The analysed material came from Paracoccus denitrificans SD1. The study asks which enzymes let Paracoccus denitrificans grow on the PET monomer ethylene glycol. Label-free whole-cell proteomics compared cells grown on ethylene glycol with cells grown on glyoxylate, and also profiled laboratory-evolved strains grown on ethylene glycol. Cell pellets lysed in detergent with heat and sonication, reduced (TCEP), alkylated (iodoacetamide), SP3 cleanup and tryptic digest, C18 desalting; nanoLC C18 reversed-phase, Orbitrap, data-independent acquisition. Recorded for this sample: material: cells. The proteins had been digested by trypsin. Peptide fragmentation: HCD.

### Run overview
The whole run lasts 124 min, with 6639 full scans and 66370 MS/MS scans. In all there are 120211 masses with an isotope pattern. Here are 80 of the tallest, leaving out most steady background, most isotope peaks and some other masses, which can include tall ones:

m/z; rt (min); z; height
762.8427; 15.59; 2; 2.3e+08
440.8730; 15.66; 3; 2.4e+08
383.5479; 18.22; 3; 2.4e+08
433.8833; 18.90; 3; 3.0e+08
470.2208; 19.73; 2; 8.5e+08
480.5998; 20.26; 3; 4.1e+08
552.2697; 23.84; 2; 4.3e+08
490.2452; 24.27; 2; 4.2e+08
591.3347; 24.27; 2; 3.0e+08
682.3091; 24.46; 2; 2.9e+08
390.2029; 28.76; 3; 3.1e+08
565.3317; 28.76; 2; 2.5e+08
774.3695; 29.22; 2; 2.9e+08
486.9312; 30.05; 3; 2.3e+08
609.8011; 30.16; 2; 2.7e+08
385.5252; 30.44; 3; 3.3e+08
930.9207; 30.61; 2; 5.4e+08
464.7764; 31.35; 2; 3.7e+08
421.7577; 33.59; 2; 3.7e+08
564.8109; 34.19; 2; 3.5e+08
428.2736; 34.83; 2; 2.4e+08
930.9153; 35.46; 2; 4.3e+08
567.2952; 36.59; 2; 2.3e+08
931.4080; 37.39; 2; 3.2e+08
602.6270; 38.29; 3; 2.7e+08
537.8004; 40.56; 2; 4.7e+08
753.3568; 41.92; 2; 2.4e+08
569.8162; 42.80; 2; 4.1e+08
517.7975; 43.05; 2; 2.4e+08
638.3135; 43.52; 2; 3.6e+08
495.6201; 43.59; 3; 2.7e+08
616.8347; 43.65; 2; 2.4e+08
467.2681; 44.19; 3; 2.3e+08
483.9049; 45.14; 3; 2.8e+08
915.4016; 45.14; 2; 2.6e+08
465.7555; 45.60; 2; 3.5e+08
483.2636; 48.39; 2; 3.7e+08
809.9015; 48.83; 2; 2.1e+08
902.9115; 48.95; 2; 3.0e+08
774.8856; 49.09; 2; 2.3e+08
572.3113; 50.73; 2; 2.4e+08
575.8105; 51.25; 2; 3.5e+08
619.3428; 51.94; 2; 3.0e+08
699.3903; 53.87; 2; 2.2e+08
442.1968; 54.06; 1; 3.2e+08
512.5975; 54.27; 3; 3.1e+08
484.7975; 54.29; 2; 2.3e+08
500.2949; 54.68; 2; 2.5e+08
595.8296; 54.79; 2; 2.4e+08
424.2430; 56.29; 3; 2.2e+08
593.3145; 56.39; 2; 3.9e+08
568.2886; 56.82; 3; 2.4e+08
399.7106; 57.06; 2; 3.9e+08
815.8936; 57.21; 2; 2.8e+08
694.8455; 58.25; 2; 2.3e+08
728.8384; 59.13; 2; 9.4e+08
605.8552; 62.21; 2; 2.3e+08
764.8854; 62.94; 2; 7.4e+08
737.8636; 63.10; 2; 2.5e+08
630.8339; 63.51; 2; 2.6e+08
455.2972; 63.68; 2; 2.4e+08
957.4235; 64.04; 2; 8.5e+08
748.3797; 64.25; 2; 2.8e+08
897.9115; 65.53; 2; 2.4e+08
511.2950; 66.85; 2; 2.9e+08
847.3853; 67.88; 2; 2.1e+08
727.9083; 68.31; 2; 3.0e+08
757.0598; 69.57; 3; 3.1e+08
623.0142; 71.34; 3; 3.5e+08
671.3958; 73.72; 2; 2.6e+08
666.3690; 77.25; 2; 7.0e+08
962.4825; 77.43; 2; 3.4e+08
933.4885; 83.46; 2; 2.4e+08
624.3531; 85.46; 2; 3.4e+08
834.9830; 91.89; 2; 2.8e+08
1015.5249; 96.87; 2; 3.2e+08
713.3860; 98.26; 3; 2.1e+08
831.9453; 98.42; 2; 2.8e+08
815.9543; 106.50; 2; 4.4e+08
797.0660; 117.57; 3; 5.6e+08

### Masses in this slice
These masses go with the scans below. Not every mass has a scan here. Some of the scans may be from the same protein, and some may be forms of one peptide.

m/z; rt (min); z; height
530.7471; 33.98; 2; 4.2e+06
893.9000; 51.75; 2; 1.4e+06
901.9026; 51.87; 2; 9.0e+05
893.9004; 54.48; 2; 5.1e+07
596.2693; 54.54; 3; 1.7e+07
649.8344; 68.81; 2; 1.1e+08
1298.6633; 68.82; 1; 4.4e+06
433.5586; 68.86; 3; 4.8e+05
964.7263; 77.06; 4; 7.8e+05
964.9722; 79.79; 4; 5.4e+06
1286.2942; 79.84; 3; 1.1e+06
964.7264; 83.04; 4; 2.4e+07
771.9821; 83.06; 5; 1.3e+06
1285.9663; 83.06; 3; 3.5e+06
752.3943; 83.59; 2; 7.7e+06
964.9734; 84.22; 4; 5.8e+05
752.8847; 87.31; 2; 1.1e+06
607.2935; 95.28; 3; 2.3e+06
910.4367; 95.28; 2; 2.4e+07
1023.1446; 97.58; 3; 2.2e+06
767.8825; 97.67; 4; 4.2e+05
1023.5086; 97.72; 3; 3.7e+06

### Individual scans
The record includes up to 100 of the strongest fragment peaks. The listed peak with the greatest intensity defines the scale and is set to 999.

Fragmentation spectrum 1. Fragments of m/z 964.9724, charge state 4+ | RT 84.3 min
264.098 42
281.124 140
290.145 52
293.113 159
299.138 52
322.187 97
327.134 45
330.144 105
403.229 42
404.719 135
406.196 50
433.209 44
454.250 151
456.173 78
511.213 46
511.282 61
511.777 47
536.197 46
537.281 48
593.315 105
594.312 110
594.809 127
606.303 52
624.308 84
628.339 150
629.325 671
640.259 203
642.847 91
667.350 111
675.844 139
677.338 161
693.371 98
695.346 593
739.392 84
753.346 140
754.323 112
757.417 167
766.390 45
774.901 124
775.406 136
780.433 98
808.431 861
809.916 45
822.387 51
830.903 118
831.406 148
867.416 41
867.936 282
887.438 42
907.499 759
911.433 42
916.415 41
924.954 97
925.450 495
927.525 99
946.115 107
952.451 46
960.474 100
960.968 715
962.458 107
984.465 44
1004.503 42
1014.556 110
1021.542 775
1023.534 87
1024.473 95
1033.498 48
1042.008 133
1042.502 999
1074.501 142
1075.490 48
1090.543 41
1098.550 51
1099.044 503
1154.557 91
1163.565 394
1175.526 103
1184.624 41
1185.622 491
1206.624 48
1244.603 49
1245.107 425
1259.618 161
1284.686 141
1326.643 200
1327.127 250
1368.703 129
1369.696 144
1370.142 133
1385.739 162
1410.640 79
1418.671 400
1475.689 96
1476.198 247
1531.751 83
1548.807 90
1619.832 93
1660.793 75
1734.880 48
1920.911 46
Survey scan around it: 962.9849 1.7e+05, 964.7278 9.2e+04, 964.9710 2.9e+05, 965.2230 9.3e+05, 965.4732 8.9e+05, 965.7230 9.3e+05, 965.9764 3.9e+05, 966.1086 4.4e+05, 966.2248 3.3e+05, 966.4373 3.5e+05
ID: LHASAGSALVNPSYYELYADDAYTVGNSGLKPEIN(deam)R (confident, 98%)
Source protein: TonB-dependent receptor (Pden_1368, A1B1S5)
What each peak is:
290.145	y2
293.113	YE internal
299.138	YY-CO internal
322.187	b3
327.134	YY internal
403.229	y3
404.719	b9++
406.196	YEL internal
454.250	b10++
456.173	YYE internal
537.281	b6
593.315	y11++
594.312	b13-H2O++
594.809	b13-NH3++
606.303	b7-H2O
624.308	b7
629.325	y5
640.259	PSYYE internal
642.847	y12++
667.350	a8
675.844	b14-H2O++
677.338	b8-H2O
693.371	y13++
695.346	b8
753.346	PSYYEL internal
757.417	y6
774.901	y14++
775.406	y14++ iso1
780.433	a9
808.431	b9
822.387	b16-NH3++
830.903	b16++
831.406	b16++ iso1
867.936	y16++
887.438	b17++
907.499	b10
925.450	y17++
927.525	y8
946.115	y25+++
952.451	y18-NH3++
960.474	precursor-H2O++++
960.968	y18++
1004.503	b19++
1014.556	y9
1021.542	b11
1033.498	y19-H2O++
1042.502	y19++
1099.044	y20++
1154.557	y21-H2O++
1163.565	y21++
1185.622	y11
1245.107	y22++
1284.686	y12
1368.703	b14
1369.696	b14 iso1
1370.142	y24++
1385.739	y13
1418.671	y25++
1475.689	y26++
1476.198	y26++ iso1
1531.751	b15
1548.807	y14
1619.832	y15
1660.793	b16
1734.880	y16
1920.911	y18

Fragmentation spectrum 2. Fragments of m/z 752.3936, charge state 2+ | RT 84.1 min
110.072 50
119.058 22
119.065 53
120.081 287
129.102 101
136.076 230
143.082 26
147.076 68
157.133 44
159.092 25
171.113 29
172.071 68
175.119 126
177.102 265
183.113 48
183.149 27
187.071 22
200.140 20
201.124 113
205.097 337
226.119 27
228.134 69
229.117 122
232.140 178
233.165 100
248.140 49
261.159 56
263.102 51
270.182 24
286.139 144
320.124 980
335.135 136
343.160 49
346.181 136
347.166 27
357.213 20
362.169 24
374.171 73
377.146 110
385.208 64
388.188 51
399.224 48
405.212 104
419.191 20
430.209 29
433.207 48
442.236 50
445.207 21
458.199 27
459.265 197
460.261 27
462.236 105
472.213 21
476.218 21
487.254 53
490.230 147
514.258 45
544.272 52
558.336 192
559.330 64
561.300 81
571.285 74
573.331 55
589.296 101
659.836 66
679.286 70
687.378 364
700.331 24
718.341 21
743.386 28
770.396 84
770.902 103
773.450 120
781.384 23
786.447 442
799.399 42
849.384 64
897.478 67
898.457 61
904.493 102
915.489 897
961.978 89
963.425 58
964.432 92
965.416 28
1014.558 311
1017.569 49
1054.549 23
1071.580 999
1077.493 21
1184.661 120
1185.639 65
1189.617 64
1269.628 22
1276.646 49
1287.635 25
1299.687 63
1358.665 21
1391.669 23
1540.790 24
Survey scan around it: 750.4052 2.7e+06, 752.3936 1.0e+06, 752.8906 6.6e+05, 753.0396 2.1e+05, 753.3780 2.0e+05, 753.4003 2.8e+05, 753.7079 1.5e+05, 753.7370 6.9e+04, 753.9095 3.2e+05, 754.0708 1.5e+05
ID: GFDLGVEVEVLNGR (confident, 99%)
Source protein: TonB-dependent receptor (Pden_1368, A1B1S5)
What each peak is:
120.081	immonium F
171.113	LG internal
172.071	NG internal
175.119	y1
177.102	a2
201.124	DL-CO internal
205.097	b2
229.117	DL internal
232.140	y2
263.102	FD internal
270.182	LGV internal
286.139	DLG internal
320.124	b3
346.181	y3
385.208	DLGV internal
399.224	LGVE internal
405.212	a4
433.207	b4
442.236	y4-NH3
459.265	y4
462.236	a5
472.213	b5-H2O
490.230	b5
558.336	y5
561.300	a6
571.285	b6-H2O
589.296	b6
687.378	y6
700.331	b7-H2O
718.341	b7
743.386	precursor-H2O++
786.447	y7
799.399	b8-H2O
897.478	y8-H2O
898.457	y8-NH3
915.489	y8
1014.558	y9
1054.549	y10-NH3
1071.580	y10
1184.661	y11
1299.687	y12
Likely also present: INSGDLMSIAEVVR, charge 2, m/z 752.39; its peaks: b2 228.134, y5 573.331, y7 773.450, y8 904.493, y9 1017.569, y11 1189.617

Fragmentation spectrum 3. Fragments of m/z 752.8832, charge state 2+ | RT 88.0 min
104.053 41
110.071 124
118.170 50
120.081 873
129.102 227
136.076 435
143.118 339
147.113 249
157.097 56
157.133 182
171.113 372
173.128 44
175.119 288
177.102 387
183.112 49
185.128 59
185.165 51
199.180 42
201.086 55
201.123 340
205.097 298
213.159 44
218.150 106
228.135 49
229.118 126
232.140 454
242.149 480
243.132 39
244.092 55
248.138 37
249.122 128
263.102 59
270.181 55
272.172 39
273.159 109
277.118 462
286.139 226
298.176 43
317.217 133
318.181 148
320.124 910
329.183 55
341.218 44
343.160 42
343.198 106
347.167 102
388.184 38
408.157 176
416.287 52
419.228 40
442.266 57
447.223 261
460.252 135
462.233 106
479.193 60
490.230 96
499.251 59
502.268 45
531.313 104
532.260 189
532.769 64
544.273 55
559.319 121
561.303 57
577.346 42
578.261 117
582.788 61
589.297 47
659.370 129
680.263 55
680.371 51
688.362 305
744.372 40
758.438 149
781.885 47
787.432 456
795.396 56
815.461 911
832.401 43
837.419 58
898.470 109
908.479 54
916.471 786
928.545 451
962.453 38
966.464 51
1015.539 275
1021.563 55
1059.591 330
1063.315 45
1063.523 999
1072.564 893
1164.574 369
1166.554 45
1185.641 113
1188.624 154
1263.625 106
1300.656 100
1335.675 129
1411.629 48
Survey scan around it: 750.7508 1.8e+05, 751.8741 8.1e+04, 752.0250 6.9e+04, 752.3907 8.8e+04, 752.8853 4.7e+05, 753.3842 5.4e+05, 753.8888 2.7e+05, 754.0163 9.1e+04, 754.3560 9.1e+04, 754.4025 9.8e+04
Against scan 2, this peptide measures about 0.98 Da heavier. Shared peaks include scan 2's b2, b3, b5, b6, y1 and y2. Moved by the same mass: scan 2's y3 to 347.167, y4 to 460.252, y5 to 559.319, y6 to 688.362, y7 to 787.432.
ID: GFDLGVEVEVLN(deam)GR (confident, 99%)
Source protein: TonB-dependent receptor (Pden_1368, A1B1S5)
What each peak is:
120.081	immonium F
175.119	y1
177.102	a2
205.097	b2
232.140	y2
270.181	LGV internal
286.139	DLG internal
320.124	b3
347.167	y3
460.252	y4
462.233	a5
490.230	b5
559.319	y5
561.303	a6
589.297	b6
688.362	y6
744.372	precursor-NH3++
787.432	y7
898.470	y8-H2O
916.471	y8
1015.539	y9
1072.564	y10
1185.641	y11

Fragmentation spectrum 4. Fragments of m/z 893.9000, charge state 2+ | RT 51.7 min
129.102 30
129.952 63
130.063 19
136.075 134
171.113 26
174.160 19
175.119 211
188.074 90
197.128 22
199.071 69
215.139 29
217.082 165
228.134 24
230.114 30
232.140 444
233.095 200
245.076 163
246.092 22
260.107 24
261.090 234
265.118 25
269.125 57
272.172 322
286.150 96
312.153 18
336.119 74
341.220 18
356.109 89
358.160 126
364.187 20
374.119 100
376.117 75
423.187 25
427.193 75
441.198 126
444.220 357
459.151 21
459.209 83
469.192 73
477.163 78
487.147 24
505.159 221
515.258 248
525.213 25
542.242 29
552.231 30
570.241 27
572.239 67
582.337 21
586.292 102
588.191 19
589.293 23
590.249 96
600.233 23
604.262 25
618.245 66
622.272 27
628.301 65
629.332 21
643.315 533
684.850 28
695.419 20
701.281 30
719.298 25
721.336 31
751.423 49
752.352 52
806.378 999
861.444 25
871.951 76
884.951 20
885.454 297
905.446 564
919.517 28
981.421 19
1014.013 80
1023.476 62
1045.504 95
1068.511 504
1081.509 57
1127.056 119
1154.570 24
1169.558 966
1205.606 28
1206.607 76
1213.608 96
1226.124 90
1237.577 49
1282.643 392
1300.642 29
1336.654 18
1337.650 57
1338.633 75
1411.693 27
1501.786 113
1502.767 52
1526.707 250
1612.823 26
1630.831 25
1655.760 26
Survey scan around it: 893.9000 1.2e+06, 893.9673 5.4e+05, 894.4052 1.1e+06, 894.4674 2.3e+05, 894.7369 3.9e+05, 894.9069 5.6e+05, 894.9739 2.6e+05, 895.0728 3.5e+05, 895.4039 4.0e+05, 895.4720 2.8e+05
ID: MEDEITYVYGAAPDGR (confident, 99%)
Source protein: TonB-dependent receptor (Pden_1368, A1B1S5)
What each peak is:
136.075	immonium Y
175.119	y1
197.128	IT-H2O internal
215.139	IT internal
217.082	ED-CO internal
232.140	y2
233.095	a2
245.076	ED internal
261.090	b2
265.118	TY internal
356.109	EDE-H2O internal
358.160	DEI internal
364.187	TYV internal
374.119	EDE internal
376.117	b3
427.193	y4-NH3
444.220	y4
459.209	DEIT internal
477.163	a4
487.147	b4-H2O
505.159	b4
515.258	y5
586.292	y6
590.249	a5
600.233	b5-H2O
618.245	b5
643.315	y7
701.281	b6-H2O
806.378	y8
905.446	y9
981.421	b8
1068.511	y10
1169.558	y11
1282.643	y12
1411.693	y13
1526.707	y14
1655.760	y15

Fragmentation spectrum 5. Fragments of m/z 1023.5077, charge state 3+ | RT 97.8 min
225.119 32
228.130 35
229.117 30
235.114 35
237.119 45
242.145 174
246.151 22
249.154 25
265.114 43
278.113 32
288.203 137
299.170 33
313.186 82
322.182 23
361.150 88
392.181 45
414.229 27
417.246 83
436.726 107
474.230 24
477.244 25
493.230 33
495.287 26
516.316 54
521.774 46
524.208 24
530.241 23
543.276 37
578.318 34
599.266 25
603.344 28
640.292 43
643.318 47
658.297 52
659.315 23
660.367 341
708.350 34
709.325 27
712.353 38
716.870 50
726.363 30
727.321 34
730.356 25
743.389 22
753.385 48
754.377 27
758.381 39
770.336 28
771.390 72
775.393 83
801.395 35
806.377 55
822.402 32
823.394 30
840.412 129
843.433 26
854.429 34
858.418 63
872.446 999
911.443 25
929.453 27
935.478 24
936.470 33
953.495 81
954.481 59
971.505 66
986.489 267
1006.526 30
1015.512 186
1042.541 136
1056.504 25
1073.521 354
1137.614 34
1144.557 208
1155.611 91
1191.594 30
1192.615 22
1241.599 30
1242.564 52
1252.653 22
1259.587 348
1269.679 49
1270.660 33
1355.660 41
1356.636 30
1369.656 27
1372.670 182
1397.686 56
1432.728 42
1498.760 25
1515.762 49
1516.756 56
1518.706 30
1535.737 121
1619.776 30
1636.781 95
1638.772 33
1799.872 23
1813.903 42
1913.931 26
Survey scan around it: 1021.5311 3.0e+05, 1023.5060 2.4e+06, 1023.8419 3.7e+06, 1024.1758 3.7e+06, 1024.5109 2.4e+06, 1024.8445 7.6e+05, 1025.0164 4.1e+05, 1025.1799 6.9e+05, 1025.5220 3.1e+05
ID: LQATEDLSLALNYTYLDASNPDGSVEIR (confident, 99%)
Source protein: TonB-dependent receptor (Pden_1368, A1B1S5)
What each peak is:
229.117	DL internal
278.113	NY internal
288.203	y2
299.170	ALN internal
313.186	b3
392.181	YLD internal
417.246	y3
436.726	y8++
493.230	TYLD internal
516.316	y4
543.276	b5
603.344	y5
640.292	b6-H2O
658.297	b6
660.367	y6
743.389	a7
771.390	b7
775.393	y7
840.412	b8-H2O
854.429	y8-H2O
858.418	b8
872.446	y8
953.495	b9-H2O
954.481	b9-NH3
971.505	b9
986.489	y9
1042.541	b10
1056.504	y10-NH3
1073.521	y10
1137.614	b11-H2O
1144.557	y11
1242.564	y12-NH3
1252.653	b12-NH3
1259.587	y12
1269.679	b12
1369.656	y25-H2O++
1372.670	y13
1432.728	b13
1515.762	b14-H2O
1516.756	b14-NH3
1518.706	y14-NH3
1535.737	y14
1636.781	y15

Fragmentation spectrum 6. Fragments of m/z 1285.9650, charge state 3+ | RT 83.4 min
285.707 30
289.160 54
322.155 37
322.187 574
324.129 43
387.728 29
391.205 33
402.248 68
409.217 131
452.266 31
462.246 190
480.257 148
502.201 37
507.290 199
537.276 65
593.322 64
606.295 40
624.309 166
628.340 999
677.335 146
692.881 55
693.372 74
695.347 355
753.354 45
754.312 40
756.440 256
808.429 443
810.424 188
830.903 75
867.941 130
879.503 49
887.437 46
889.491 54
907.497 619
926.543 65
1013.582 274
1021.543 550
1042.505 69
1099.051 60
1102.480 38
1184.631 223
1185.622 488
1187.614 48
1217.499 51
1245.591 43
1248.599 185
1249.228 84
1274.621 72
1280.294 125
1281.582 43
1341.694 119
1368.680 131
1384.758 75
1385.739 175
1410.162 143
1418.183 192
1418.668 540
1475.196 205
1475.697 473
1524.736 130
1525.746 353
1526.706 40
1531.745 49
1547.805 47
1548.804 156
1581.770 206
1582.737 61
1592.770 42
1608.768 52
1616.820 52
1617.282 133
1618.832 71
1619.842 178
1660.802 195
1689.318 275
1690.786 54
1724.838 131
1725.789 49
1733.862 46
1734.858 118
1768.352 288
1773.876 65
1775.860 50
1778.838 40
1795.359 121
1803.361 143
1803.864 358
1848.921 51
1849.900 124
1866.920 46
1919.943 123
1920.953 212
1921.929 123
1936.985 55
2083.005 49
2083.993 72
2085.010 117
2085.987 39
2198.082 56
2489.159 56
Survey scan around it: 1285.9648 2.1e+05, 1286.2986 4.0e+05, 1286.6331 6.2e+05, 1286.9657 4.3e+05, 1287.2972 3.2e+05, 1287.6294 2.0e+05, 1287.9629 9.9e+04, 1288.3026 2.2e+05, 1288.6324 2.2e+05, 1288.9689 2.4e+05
Against scan 1, the neutral mass is about 0.99 Da lighter. The peaks in common include scan 1's b9, b10, b11, b14, b15, b16, b16++ and b17++. Shifted by that mass: that scan's y2 to 289.160, y3 to 402.248, y5 to 628.340, y6 to 756.440, y8 to 926.543.
ID: LHASAGSALVNPSYYELYADDAYTVGNSGLKPEINR (confident, 99%)
Source protein: TonB-dependent receptor (Pden_1368, A1B1S5)
What each peak is:
289.160	y2
322.187	b3
391.205	b4-H2O
402.248	y3
409.217	b4
462.246	b5-H2O
480.257	b5
507.290	y9++
537.276	b6
606.295	b7-H2O
624.309	b7
628.340	y5
677.335	b8-H2O
692.881	y13++
695.347	b8
756.440	y6
808.429	b9
830.903	b16++
879.503	a10
887.437	b17++
889.491	b10-H2O
907.497	b10
926.543	y8
1013.582	y9
1021.543	b11
1184.631	y11
1187.614	b13-H2O
1280.294	precursor-NH3+++
1368.680	b14
1384.758	y13
1418.183	y25++
1475.196	y26++
1475.697	y26++ iso1
1524.736	y27++
1531.745	b15
1547.805	y14
1616.820	y29++
1618.832	y15
1660.802	b16
1733.862	y16
1773.876	b17
1775.860	b34-NH3++
1803.361	y34++
1803.864	y34++ iso1
1848.921	y17
1919.943	y18
1920.953	y18 iso1
2083.005	y19
2083.993	y19 iso1
2085.010	y19 iso2

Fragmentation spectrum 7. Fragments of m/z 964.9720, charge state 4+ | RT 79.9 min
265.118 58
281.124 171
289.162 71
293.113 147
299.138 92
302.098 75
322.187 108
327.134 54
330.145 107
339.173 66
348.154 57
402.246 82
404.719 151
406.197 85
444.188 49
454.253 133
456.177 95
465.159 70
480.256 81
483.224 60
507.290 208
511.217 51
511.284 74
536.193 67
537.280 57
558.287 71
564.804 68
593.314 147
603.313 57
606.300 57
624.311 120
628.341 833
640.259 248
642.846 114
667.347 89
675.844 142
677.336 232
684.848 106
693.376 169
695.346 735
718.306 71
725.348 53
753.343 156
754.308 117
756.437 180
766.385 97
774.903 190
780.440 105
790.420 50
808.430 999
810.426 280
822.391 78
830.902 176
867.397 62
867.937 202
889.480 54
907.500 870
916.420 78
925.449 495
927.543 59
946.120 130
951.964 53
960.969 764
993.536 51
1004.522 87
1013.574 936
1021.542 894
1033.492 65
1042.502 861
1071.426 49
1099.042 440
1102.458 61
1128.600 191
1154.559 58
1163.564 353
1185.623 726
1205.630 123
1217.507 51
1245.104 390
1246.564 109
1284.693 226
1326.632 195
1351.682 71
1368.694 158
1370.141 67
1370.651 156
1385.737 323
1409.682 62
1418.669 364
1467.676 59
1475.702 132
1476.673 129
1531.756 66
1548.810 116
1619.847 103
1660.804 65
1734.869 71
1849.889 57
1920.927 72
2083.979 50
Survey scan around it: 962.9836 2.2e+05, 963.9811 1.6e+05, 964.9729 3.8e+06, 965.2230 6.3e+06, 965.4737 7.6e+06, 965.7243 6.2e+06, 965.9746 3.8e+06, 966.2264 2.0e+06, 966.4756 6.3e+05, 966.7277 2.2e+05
Same precursor as scan 1, but 4 min earlier. A modification may sit on another residue here, which would move the fragments between the two sites. Recurring here: scan 1's y19++, y20++, y21++, y22++, y24++, y25++, y25+++ and y26++.
ID: LHASAGSALVNPSYYELYADDAYTVGN(deam)SGLKPEINR (confident, 99%)
Source protein: TonB-dependent receptor (Pden_1368, A1B1S5)
What each peak is:
265.118	YT internal
281.124	NPS-H2O internal
289.162	y2
293.113	YE internal
299.138	NPS internal
302.098	ADD internal
322.187	b3
327.134	YY internal
330.145	PSY-H2O internal
339.173	b8-H2O++
348.154	PSY internal
402.246	y3
404.719	b9++
406.197	YEL internal
454.253	b10++
456.177	YYE internal
465.159	YADD internal
480.256	b5
507.290	y9++
511.217	PSYY internal
537.280	b6
564.804	y10++
593.314	y11++
603.313	b13++
606.300	b7-H2O
624.311	b7
628.341	y5
640.259	PSYYE internal
642.846	y12++
675.844	b14-H2O++
677.336	b8-H2O
684.848	b14++
693.376	y13++
695.346	b8
753.343	PSYYEL internal
756.437	y6
766.385	b15++
774.903	y14++
780.440	a9
790.420	b9-H2O
808.430	b9
810.426	y15++
822.391	b16-NH3++
830.902	b16++
867.937	y16++
889.480	b10-H2O
907.500	b10
925.449	y17++
946.120	y25+++
951.964	y18-H2O++
960.969	y18++
1004.522	b11-NH3
1013.574	y9
1021.542	b11
1033.492	y19-H2O++
1042.502	y19++
1099.042	y20++
1128.600	y10
1154.559	y21-H2O++
1163.564	y21++
1185.623	y11
1205.630	b13
1245.104	y22++
1284.693	y12
1326.632	y23++
1368.694	b14
1370.141	y24++
1370.651	y24++ iso1
1385.737	y13
1418.669	y25++
1475.702	y26++
1531.756	b15
1548.810	y14
1619.847	y15
1660.804	b16
1734.869	y16
1849.889	y17
1920.927	y18
2083.979	y19

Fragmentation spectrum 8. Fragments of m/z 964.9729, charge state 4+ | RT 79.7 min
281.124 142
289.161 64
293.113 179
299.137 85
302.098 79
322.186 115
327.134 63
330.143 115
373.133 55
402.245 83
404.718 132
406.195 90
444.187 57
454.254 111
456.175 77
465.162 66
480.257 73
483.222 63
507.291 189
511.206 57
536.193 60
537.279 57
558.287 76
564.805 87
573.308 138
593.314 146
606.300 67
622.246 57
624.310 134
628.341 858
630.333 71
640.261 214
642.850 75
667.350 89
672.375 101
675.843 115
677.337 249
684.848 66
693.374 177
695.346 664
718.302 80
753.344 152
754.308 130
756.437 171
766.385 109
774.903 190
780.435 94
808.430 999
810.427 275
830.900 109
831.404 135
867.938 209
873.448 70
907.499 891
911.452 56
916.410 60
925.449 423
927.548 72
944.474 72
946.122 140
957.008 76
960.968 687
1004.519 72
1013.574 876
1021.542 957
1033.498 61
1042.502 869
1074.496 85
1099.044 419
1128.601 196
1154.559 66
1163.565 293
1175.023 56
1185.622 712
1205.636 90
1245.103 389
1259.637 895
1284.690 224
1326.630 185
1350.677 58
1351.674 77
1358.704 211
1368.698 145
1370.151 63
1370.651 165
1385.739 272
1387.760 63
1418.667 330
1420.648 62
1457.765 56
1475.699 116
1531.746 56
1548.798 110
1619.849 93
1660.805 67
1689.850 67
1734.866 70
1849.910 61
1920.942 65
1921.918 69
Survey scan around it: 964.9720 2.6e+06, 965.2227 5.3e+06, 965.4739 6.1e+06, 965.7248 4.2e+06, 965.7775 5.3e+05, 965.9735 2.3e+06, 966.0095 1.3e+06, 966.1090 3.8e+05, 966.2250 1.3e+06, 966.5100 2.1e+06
The same precursor as scan 1, but 5 min earlier. A modification may sit on another residue here, which would move the fragments between the two sites. Shared peaks include that scan's y19++, y20++, y21++, y22++, y24++, y25++, y25+++ and y26++.
ID: LHASAGSALVNPSYYELYADDAYTVGN(deam)SGLKPEINR (confident, 99%)
Source protein: TonB-dependent receptor (Pden_1368, A1B1S5)
What each peak is:
281.124	NPS-H2O internal
289.161	y2
293.113	YE internal
299.137	NPS internal
302.098	ADD internal
322.186	b3
327.134	YY internal
373.133	ADDA internal
402.245	y3
404.718	b9++
406.195	YEL internal
454.254	b10++
456.175	YYE internal
465.162	YADD internal
480.257	b5
507.291	y9++
537.279	b6
564.805	y10++
593.314	y11++
606.300	b7-H2O
624.310	b7
628.341	y5
640.261	PSYYE internal
642.850	y12++
667.350	a8
675.843	b14-H2O++
677.337	b8-H2O
684.848	b14++
693.374	y13++
695.346	b8
753.344	PSYYEL internal
756.437	y6
766.385	b15++
774.903	y14++
780.435	a9
808.430	b9
810.427	y15++
830.900	b16++
831.404	b16++ iso1
867.938	y16++
907.499	b10
925.449	y17++
946.122	y25+++
960.968	y18++
1004.519	b11-NH3
1013.574	y9
1021.542	b11
1033.498	y19-H2O++
1042.502	y19++
1099.044	y20++
1128.601	y10
1154.559	y21-H2O++
1163.565	y21++
1185.622	y11
1205.636	b13
1245.103	y22++
1284.690	y12
1326.630	y23++
1350.677	b14-H2O
1351.674	b14-NH3
1368.698	b14
1370.151	y24++
1370.651	y24++ iso1
1385.739	y13
1418.667	y25++
1475.699	y26++
1531.746	b15
1548.798	y14
1619.849	y15
1660.805	b16
1734.866	y16
1849.910	y17
1920.942	y18

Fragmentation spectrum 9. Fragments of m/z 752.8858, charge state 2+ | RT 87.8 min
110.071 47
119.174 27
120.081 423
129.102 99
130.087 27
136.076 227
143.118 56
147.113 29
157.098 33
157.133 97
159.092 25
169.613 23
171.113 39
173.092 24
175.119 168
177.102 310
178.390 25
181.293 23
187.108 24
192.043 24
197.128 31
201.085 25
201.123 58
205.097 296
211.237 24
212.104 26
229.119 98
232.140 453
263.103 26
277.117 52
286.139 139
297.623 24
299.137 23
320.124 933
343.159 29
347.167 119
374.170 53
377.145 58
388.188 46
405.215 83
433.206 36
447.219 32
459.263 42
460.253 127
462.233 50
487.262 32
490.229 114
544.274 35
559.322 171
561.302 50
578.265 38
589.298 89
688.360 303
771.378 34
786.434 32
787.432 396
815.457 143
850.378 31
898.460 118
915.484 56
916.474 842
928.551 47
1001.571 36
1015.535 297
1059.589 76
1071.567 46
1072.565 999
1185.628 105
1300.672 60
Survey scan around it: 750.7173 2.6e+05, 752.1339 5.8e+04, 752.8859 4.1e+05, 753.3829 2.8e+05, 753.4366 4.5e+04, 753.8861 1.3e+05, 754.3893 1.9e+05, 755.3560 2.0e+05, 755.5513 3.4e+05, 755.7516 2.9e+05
Same precursor as scan 3 and at about the same time. The peaks in common include scan 3's y3, y4, y5, y6, y7, y8, y9 and y10.
ID: GFDLGVEVEVLN(deam)GR (confident, 99%)
Source protein: TonB-dependent receptor (Pden_1368, A1B1S5)
What each peak is:
120.081	immonium F
129.102	GV-CO internal
143.118	LG-CO internal
157.098	GV internal
171.113	LG internal
175.119	y1
177.102	a2
201.123	DL-CO internal
205.097	b2
229.119	DL internal
232.140	y2
263.103	FD internal
286.139	DLG internal
320.124	b3
347.167	y3
405.215	a4
433.206	b4
460.253	y4
462.233	a5
490.229	b5
559.322	y5
561.302	a6
589.298	b6
688.360	y6
787.432	y7
898.460	y8-H2O
916.474	y8
1015.535	y9
1072.565	y10
1300.672	y12

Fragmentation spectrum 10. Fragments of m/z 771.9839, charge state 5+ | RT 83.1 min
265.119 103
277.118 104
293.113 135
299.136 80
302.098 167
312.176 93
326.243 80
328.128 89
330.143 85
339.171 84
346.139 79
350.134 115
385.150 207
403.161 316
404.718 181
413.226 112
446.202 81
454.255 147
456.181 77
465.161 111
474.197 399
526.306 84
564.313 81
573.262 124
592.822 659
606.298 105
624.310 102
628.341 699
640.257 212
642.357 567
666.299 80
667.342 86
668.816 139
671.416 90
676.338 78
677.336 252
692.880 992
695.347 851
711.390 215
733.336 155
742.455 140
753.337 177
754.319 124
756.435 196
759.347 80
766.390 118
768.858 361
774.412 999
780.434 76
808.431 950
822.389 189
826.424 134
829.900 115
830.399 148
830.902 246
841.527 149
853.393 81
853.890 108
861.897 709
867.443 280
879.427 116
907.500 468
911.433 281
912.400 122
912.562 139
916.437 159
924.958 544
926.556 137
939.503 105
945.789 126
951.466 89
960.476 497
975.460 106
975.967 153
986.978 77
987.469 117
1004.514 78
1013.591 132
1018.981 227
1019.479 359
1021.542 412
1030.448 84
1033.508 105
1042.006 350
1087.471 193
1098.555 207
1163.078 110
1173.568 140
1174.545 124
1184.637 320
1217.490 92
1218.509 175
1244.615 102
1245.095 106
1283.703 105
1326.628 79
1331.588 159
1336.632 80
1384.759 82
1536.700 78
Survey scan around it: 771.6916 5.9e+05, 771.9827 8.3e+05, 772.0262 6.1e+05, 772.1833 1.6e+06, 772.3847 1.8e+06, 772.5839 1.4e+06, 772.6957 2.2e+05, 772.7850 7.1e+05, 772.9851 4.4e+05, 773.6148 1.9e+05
Same neutral mass as scan 6, in a different charge state and at about the same time. Shared peaks include scan 6's b10, b11, b16++, y5, y6, y11, y13 and y13++.
ID: LHASAGSALVNPSYYELYADDAYTVGNSGLKPEINR (confident, 99%)
Source protein: TonB-dependent receptor (Pden_1368, A1B1S5)
What each peak is:
265.119	YT internal
293.113	YE internal
299.136	NPS internal
302.098	ADD internal
339.171	b8-H2O++
350.134	YAD internal
404.718	b9++
454.255	b10++
465.161	YADD internal
564.313	y10++
592.822	y11++
606.298	b7-H2O
624.310	b7
628.341	y5
640.257	PSYYE internal
642.357	y12++
676.338	b14-NH3++
677.336	b8-H2O
692.880	y13++
695.347	b8
756.435	y6
774.412	y14++
780.434	a9
808.431	b9
822.389	b16-NH3++
830.902	b16++
867.443	y16++
907.500	b10
916.437	y17-NH3++
924.958	y17++
945.789	y25+++
951.466	y18-H2O++
960.476	y18++
1021.542	b11
1042.006	y19++
1098.555	y20++
1163.078	y21++
1184.637	y11
1244.615	y22++
1283.703	y12
1336.632	b25++
1384.759	y13
Likely also present: EFSGAVWAEYSM(ox)LDGQLTHR, charge 3, m/z 771.69; its peaks: b2 277.118, y2 312.176, y3 413.226, y4 526.306, y6 711.390, y8 939.503, y10 1173.568

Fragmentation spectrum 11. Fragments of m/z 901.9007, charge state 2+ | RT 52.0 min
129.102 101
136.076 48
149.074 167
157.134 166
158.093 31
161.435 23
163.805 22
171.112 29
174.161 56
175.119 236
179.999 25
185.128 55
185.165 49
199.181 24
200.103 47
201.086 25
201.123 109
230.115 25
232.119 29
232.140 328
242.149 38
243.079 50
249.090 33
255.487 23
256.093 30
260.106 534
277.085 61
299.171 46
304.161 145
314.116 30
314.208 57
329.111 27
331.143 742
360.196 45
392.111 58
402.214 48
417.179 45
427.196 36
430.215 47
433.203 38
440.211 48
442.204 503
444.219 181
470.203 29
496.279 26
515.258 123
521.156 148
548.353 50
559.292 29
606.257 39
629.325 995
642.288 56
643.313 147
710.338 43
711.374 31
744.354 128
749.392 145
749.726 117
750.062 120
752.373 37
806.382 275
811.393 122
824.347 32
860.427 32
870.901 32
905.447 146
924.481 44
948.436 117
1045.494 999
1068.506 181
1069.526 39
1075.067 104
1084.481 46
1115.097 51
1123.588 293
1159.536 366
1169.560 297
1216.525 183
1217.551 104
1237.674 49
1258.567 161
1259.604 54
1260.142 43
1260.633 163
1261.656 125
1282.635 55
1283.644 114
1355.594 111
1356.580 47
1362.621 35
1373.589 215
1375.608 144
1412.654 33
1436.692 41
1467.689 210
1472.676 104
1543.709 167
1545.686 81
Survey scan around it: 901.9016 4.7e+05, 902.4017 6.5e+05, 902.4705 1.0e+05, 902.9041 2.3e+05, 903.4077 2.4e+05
Relative to scan 4, the neutral mass is about 16.00 Da heavier. Recurring here: that scan's y4, y5, y7, y8, y9, y10, y11 and y12. Moved by the same mass: that scan's b2 to 277.085, b3 to 392.111, b4 to 521.156.
ID: M(ox)EDEITYVYGAAPDGR (confident, 99%)
Source protein: TonB-dependent receptor (Pden_1368, A1B1S5)
What each peak is:
136.076	immonium Y
158.093	y1-NH3
175.119	y1
232.140	y2
249.090	a2
277.085	b2
392.111	b3
427.196	y4-NH3
444.219	y4
515.258	y5
521.156	b4
643.313	y7
806.382	y8
905.447	y9
1068.506	y10
1169.560	y11
1282.635	y12

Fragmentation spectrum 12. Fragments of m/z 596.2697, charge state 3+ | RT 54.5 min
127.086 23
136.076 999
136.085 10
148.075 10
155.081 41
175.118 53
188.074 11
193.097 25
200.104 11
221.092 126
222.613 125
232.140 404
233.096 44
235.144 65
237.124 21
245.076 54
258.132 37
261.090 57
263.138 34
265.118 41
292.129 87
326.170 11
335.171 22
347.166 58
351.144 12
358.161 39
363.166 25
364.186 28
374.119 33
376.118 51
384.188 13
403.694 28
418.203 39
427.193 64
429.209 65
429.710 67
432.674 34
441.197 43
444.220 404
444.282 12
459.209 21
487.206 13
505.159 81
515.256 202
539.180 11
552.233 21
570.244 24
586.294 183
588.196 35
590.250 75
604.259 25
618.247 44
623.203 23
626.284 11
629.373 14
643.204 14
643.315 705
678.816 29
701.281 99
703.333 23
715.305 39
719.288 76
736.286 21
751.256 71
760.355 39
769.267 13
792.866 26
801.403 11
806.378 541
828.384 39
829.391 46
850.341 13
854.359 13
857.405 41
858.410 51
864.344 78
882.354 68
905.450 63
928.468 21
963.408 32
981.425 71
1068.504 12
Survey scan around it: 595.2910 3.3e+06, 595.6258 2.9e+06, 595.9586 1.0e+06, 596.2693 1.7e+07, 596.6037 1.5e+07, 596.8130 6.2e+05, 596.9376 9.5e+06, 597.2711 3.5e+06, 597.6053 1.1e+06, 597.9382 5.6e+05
The same neutral mass as scan 4, at another charge, but 3 min later. The peaks in common include that scan's y2, y4, y5, y6, y7, y8, y9 and y10.
ID: MEDEITYVYGAAPDGR (confident, 99%)
Source protein: TonB-dependent receptor (Pden_1368, A1B1S5)
What each peak is:
136.076	immonium Y
175.118	y1
193.097	YG-CO internal
200.104	GAA internal
221.092	YG internal
222.613	y4++
232.140	y2
233.096	a2
235.144	YV-CO internal
237.124	TY-CO internal
245.076	ED internal
258.132	y5++
261.090	b2
263.138	YV internal
265.118	TY internal
292.129	YGA internal
347.166	y3
358.161	DEI internal
363.166	YGAA internal
364.186	TYV internal
374.119	EDE internal
376.118	b3
403.694	y8++
427.193	y4-NH3
444.220	y4
459.209	DEIT internal
487.206	EDEI internal
505.159	b4
515.256	y5
586.294	y6
590.250	a5
618.247	b5
626.284	y7-NH3
643.315	y7
701.281	b6-H2O
719.288	b6
806.378	y8
828.384	y15++
854.359	a7
864.344	b7-H2O
882.354	b7
905.450	y9
963.408	b8-H2O
981.425	b8
1068.504	y10

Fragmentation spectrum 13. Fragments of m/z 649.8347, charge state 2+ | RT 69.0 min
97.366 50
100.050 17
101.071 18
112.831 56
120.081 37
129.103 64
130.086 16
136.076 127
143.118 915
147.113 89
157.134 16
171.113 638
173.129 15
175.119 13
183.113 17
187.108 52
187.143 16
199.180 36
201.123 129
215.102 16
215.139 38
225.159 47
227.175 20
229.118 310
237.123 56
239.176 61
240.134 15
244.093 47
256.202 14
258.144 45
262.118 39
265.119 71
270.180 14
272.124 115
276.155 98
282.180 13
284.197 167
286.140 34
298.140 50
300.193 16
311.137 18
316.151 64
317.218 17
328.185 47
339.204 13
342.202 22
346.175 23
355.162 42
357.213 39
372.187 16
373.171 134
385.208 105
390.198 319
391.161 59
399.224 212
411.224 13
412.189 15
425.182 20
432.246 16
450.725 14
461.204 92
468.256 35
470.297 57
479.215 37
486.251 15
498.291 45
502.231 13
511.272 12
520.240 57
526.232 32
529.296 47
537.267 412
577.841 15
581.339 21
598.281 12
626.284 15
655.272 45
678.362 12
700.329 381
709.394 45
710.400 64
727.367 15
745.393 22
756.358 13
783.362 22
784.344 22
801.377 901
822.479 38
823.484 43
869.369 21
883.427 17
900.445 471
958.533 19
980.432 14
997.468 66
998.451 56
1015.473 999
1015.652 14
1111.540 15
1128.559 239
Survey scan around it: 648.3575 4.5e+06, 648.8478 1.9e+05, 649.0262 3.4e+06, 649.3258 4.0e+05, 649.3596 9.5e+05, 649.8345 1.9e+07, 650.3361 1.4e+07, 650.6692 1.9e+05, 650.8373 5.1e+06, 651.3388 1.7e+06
ID: GLIDVTYFNEK (confident, 99%)
Source protein: TonB-dependent receptor (Pden_1368, A1B1S5)
What each peak is:
120.081	immonium F
129.103	y1-H2O
130.086	y1-NH3
136.076	immonium Y
143.118	a2
147.113	y1
171.113	b2
173.129	VT-CO internal
183.113	VT-H2O internal
187.108	DV-CO internal
199.180	LI-CO internal
201.123	VT internal
215.102	DV internal
227.175	LI internal
229.118	ID internal
237.123	TY-CO internal
244.093	NE internal
256.202	a3
258.144	y2-H2O
262.118	FN internal
265.119	TY internal
276.155	y2
284.197	b3
298.140	DVT-H2O internal
311.137	YF internal
316.151	DVT internal
328.185	IDV internal
342.202	LID internal
372.187	y3-H2O
373.171	y3-NH3
390.198	y3
391.161	FNE internal
399.224	b4
412.189	TYF internal
425.182	YFN internal
450.725	y7++
470.297	a5
479.215	DVTY internal
498.291	b5
520.240	y4-NH3
526.232	TYFN internal
537.267	y4
700.329	y5
783.362	y6-H2O
784.344	y6-NH3
801.377	y6
883.427	y7-NH3
900.445	y7
997.468	y8-H2O
998.451	y8-NH3
1015.473	y8
1111.540	y9-NH3
1128.559	y9

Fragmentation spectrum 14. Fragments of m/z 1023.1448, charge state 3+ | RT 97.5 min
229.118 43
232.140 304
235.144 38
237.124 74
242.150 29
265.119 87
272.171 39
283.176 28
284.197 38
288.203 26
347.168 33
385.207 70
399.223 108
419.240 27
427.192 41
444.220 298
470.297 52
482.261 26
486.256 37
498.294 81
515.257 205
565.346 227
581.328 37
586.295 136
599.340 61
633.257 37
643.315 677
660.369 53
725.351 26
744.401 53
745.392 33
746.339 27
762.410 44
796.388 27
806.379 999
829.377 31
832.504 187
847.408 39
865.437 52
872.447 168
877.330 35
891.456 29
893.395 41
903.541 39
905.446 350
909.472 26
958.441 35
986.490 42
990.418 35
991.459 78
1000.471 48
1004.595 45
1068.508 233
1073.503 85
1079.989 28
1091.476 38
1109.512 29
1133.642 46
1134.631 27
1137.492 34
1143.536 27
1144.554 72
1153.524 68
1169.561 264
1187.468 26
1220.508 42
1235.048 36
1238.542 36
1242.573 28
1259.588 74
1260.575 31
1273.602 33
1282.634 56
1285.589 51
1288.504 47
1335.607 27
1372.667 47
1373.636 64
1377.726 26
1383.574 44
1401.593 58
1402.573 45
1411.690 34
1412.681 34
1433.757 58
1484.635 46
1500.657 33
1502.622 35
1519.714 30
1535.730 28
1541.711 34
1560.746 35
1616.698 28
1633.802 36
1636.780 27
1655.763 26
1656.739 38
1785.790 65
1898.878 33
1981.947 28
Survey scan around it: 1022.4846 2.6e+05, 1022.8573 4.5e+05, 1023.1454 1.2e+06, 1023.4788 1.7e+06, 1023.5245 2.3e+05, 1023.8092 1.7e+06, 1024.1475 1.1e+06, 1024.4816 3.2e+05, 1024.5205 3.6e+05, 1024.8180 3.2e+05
ID: not identified

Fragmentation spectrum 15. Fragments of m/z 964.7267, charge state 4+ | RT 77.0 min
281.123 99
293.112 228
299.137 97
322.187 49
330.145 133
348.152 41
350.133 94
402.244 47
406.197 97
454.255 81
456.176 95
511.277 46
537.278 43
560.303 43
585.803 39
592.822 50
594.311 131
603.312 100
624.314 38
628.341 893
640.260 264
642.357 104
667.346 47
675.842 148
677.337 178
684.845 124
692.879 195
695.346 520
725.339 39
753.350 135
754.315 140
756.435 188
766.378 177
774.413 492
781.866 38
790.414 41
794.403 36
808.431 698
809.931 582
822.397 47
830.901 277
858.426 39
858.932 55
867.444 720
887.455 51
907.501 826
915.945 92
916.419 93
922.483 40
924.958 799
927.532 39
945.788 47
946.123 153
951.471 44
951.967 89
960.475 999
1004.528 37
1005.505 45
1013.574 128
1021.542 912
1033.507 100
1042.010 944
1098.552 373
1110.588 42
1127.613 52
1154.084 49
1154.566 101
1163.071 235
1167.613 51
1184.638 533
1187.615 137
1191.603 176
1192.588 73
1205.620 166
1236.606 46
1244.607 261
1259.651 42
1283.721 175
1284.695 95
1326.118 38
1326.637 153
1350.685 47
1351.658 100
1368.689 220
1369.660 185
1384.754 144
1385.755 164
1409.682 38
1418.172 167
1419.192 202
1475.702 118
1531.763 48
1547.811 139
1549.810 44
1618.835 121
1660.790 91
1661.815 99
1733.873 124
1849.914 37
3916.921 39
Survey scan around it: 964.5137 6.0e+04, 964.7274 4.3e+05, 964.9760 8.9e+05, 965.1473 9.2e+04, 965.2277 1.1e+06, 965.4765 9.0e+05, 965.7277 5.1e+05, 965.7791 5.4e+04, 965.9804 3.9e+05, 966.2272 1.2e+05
The same neutral mass as scan 6, in a different charge state, but 6 min earlier. The peaks in common include that scan's y6, y9, y11, y13, y13++, y14, y16 and y25++.
ID: LHASAGSALVNPSYYELYADDAYTVGNSGLKPEINR (confident, 99%)
Source protein: TonB-dependent receptor (Pden_1368, A1B1S5)
What each peak is:
281.123	NPS-H2O internal
293.112	YE internal
299.137	NPS internal
322.187	b3
350.133	YAD internal
402.244	y3
406.197	YEL internal
454.255	b10++
456.176	YYE internal
511.277	b11++
537.278	b6
592.822	y11++
594.311	b13-H2O++
603.312	b13++
624.314	b7
628.341	y5
640.260	PSYYE internal
642.357	y12++
675.842	b14-H2O++
677.337	b8-H2O
684.845	b14++
692.879	y13++
695.346	b8
753.350	PSYYEL internal
756.435	y6
766.378	b15++
774.413	y14++
790.414	b9-H2O
808.431	b9
809.931	y15++
822.397	b16-NH3++
830.901	b16++
858.932	y16-NH3++
867.444	y16++
907.501	b10
915.945	y17-H2O++
924.958	y17++
945.788	y25+++
946.123	y25+++ iso1
951.471	y18-H2O++
951.967	y18-NH3++
960.475	y18++
1004.528	b11-NH3
1013.574	y9
1021.542	b11
1033.507	y19-NH3++
1042.010	y19++
1098.552	y20++
1110.588	y10-NH3
1127.613	y10
1154.566	y21-NH3++
1163.071	y21++
1167.613	y11-NH3
1184.638	y11
1187.615	b13-H2O
1205.620	b13
1244.607	y22++
1283.721	y12
1350.685	b14-H2O
1351.658	b14-NH3
1368.689	b14
1369.660	y24++
1384.754	y13
1385.755	y13 iso1
1418.172	y25++
1531.763	b15
1547.811	y14
1660.790	b16
1733.873	y16

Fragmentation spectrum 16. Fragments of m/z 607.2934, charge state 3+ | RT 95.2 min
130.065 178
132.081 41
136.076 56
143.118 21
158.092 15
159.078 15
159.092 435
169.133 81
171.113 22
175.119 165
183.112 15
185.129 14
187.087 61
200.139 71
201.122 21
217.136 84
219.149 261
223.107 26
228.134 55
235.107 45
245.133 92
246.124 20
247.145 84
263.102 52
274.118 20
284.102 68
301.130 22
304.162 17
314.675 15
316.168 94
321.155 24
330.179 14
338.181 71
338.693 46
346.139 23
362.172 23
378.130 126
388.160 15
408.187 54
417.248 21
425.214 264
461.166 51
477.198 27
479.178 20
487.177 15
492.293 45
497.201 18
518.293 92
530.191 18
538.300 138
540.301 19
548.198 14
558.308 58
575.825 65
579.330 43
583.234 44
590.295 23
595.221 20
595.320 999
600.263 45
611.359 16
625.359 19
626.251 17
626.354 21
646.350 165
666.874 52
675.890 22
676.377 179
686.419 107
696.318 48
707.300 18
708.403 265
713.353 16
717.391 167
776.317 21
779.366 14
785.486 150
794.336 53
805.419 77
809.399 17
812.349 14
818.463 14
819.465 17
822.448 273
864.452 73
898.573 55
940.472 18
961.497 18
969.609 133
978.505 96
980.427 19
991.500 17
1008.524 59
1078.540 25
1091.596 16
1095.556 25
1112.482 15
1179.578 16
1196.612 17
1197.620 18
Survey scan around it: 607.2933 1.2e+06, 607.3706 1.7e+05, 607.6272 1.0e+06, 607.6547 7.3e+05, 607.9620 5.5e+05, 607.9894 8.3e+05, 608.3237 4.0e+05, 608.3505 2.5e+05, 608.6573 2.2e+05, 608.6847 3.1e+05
ID: VFDDFTSWNLGLSYR (confident, 99%)
Source protein: TonB-dependent receptor (Pden_1368, A1B1S5)
What each peak is:
136.076	immonium Y
143.118	LG-CO internal
158.092	y1-NH3
159.092	immonium W
171.113	LG internal
175.119	y1
183.112	LS-H2O internal
200.139	NL-CO internal
201.122	LS internal
219.149	a2
228.134	NL internal
235.107	FD-CO internal
246.124	SW-CO internal
247.145	b2
263.102	FD internal
274.118	SW internal
301.130	WN internal
321.155	y2-NH3
338.181	y2
362.172	b3
378.130	FDD internal
388.160	SWN internal
408.187	y3-NH3
425.214	y3
477.198	b4
479.178	DDFT internal
538.300	y4
590.295	y10-NH3++
595.320	y5
707.300	b6-H2O
708.403	y6
794.336	b7-H2O
805.419	y7-NH3
812.349	b7
822.448	y7
980.427	b8-H2O
991.500	y8-NH3
1008.524	y8
1078.540	y9-NH3
1095.556	y9
1112.482	b9
1179.578	y10-NH3
1196.612	y10
1197.620	y10 iso1

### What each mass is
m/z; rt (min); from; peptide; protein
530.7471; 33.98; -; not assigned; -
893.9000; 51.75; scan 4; MEDEITYVYGAAPDGR; TonB-dependent receptor (A1B1S5)
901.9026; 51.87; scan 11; M(ox)EDEITYVYGAAPDGR; TonB-dependent receptor (A1B1S5)
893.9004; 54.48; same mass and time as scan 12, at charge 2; MEDEITYVYGAAPDGR; TonB-dependent receptor (A1B1S5)
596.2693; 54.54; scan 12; MEDEITYVYGAAPDGR; TonB-dependent receptor (A1B1S5)
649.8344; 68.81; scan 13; GLIDVTYFNEK; TonB-dependent receptor (A1B1S5)
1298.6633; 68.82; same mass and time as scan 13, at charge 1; GLIDVTYFNEK; TonB-dependent receptor (A1B1S5)
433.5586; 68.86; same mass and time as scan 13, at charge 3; GLIDVTYFNEK; TonB-dependent receptor (A1B1S5)
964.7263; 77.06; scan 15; LHASAGSALVNPSYYELYADDAYTVGNSGLKPEINR; TonB-dependent receptor (A1B1S5)
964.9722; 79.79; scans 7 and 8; LHASAGSALVNPSYYELYADDAYTVGN(deam)SGLKPEINR; TonB-dependent receptor (A1B1S5)
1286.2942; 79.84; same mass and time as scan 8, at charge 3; LHASAGSALVNPSYYELYADDAYTVGN(deam)SGLKPEINR; TonB-dependent receptor (A1B1S5)
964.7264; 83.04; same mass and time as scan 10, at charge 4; LHASAGSALVNPSYYELYADDAYTVGNSGLKPEINR; TonB-dependent receptor (A1B1S5)
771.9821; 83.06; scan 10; LHASAGSALVNPSYYELYADDAYTVGNSGLKPEINR; TonB-dependent receptor (A1B1S5)
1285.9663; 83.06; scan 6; LHASAGSALVNPSYYELYADDAYTVGNSGLKPEINR; TonB-dependent receptor (A1B1S5)
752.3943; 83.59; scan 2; GFDLGVEVEVLNGR; TonB-dependent receptor (A1B1S5)
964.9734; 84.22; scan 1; LHASAGSALVNPSYYELYADDAYTVGNSGLKPEIN(deam)R; TonB-dependent receptor (A1B1S5)
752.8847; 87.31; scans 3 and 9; GFDLGVEVEVLN(deam)GR; TonB-dependent receptor (A1B1S5)
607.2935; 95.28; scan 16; VFDDFTSWNLGLSYR; TonB-dependent receptor (A1B1S5)
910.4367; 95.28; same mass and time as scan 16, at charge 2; VFDDFTSWNLGLSYR; TonB-dependent receptor (A1B1S5)
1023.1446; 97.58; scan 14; not assigned; -
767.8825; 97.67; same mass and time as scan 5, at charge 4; LQATEDLSLALNYTYLDASNPDGSVEIR; TonB-dependent receptor (A1B1S5)
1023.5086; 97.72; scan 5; LQATEDLSLALNYTYLDASNPDGSVEIR; TonB-dependent receptor (A1B1S5)

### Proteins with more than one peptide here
- Scans 1, 2, 3, 4, 5, 6, 7, 8, 9, 10, 11, 12, 13, 15 and 16: 6 peptides of TonB-dependent receptor (Pden_1368, A1B1S5). These scans cover residues 383-397, 405-481 and 502-529 of its 627 residues.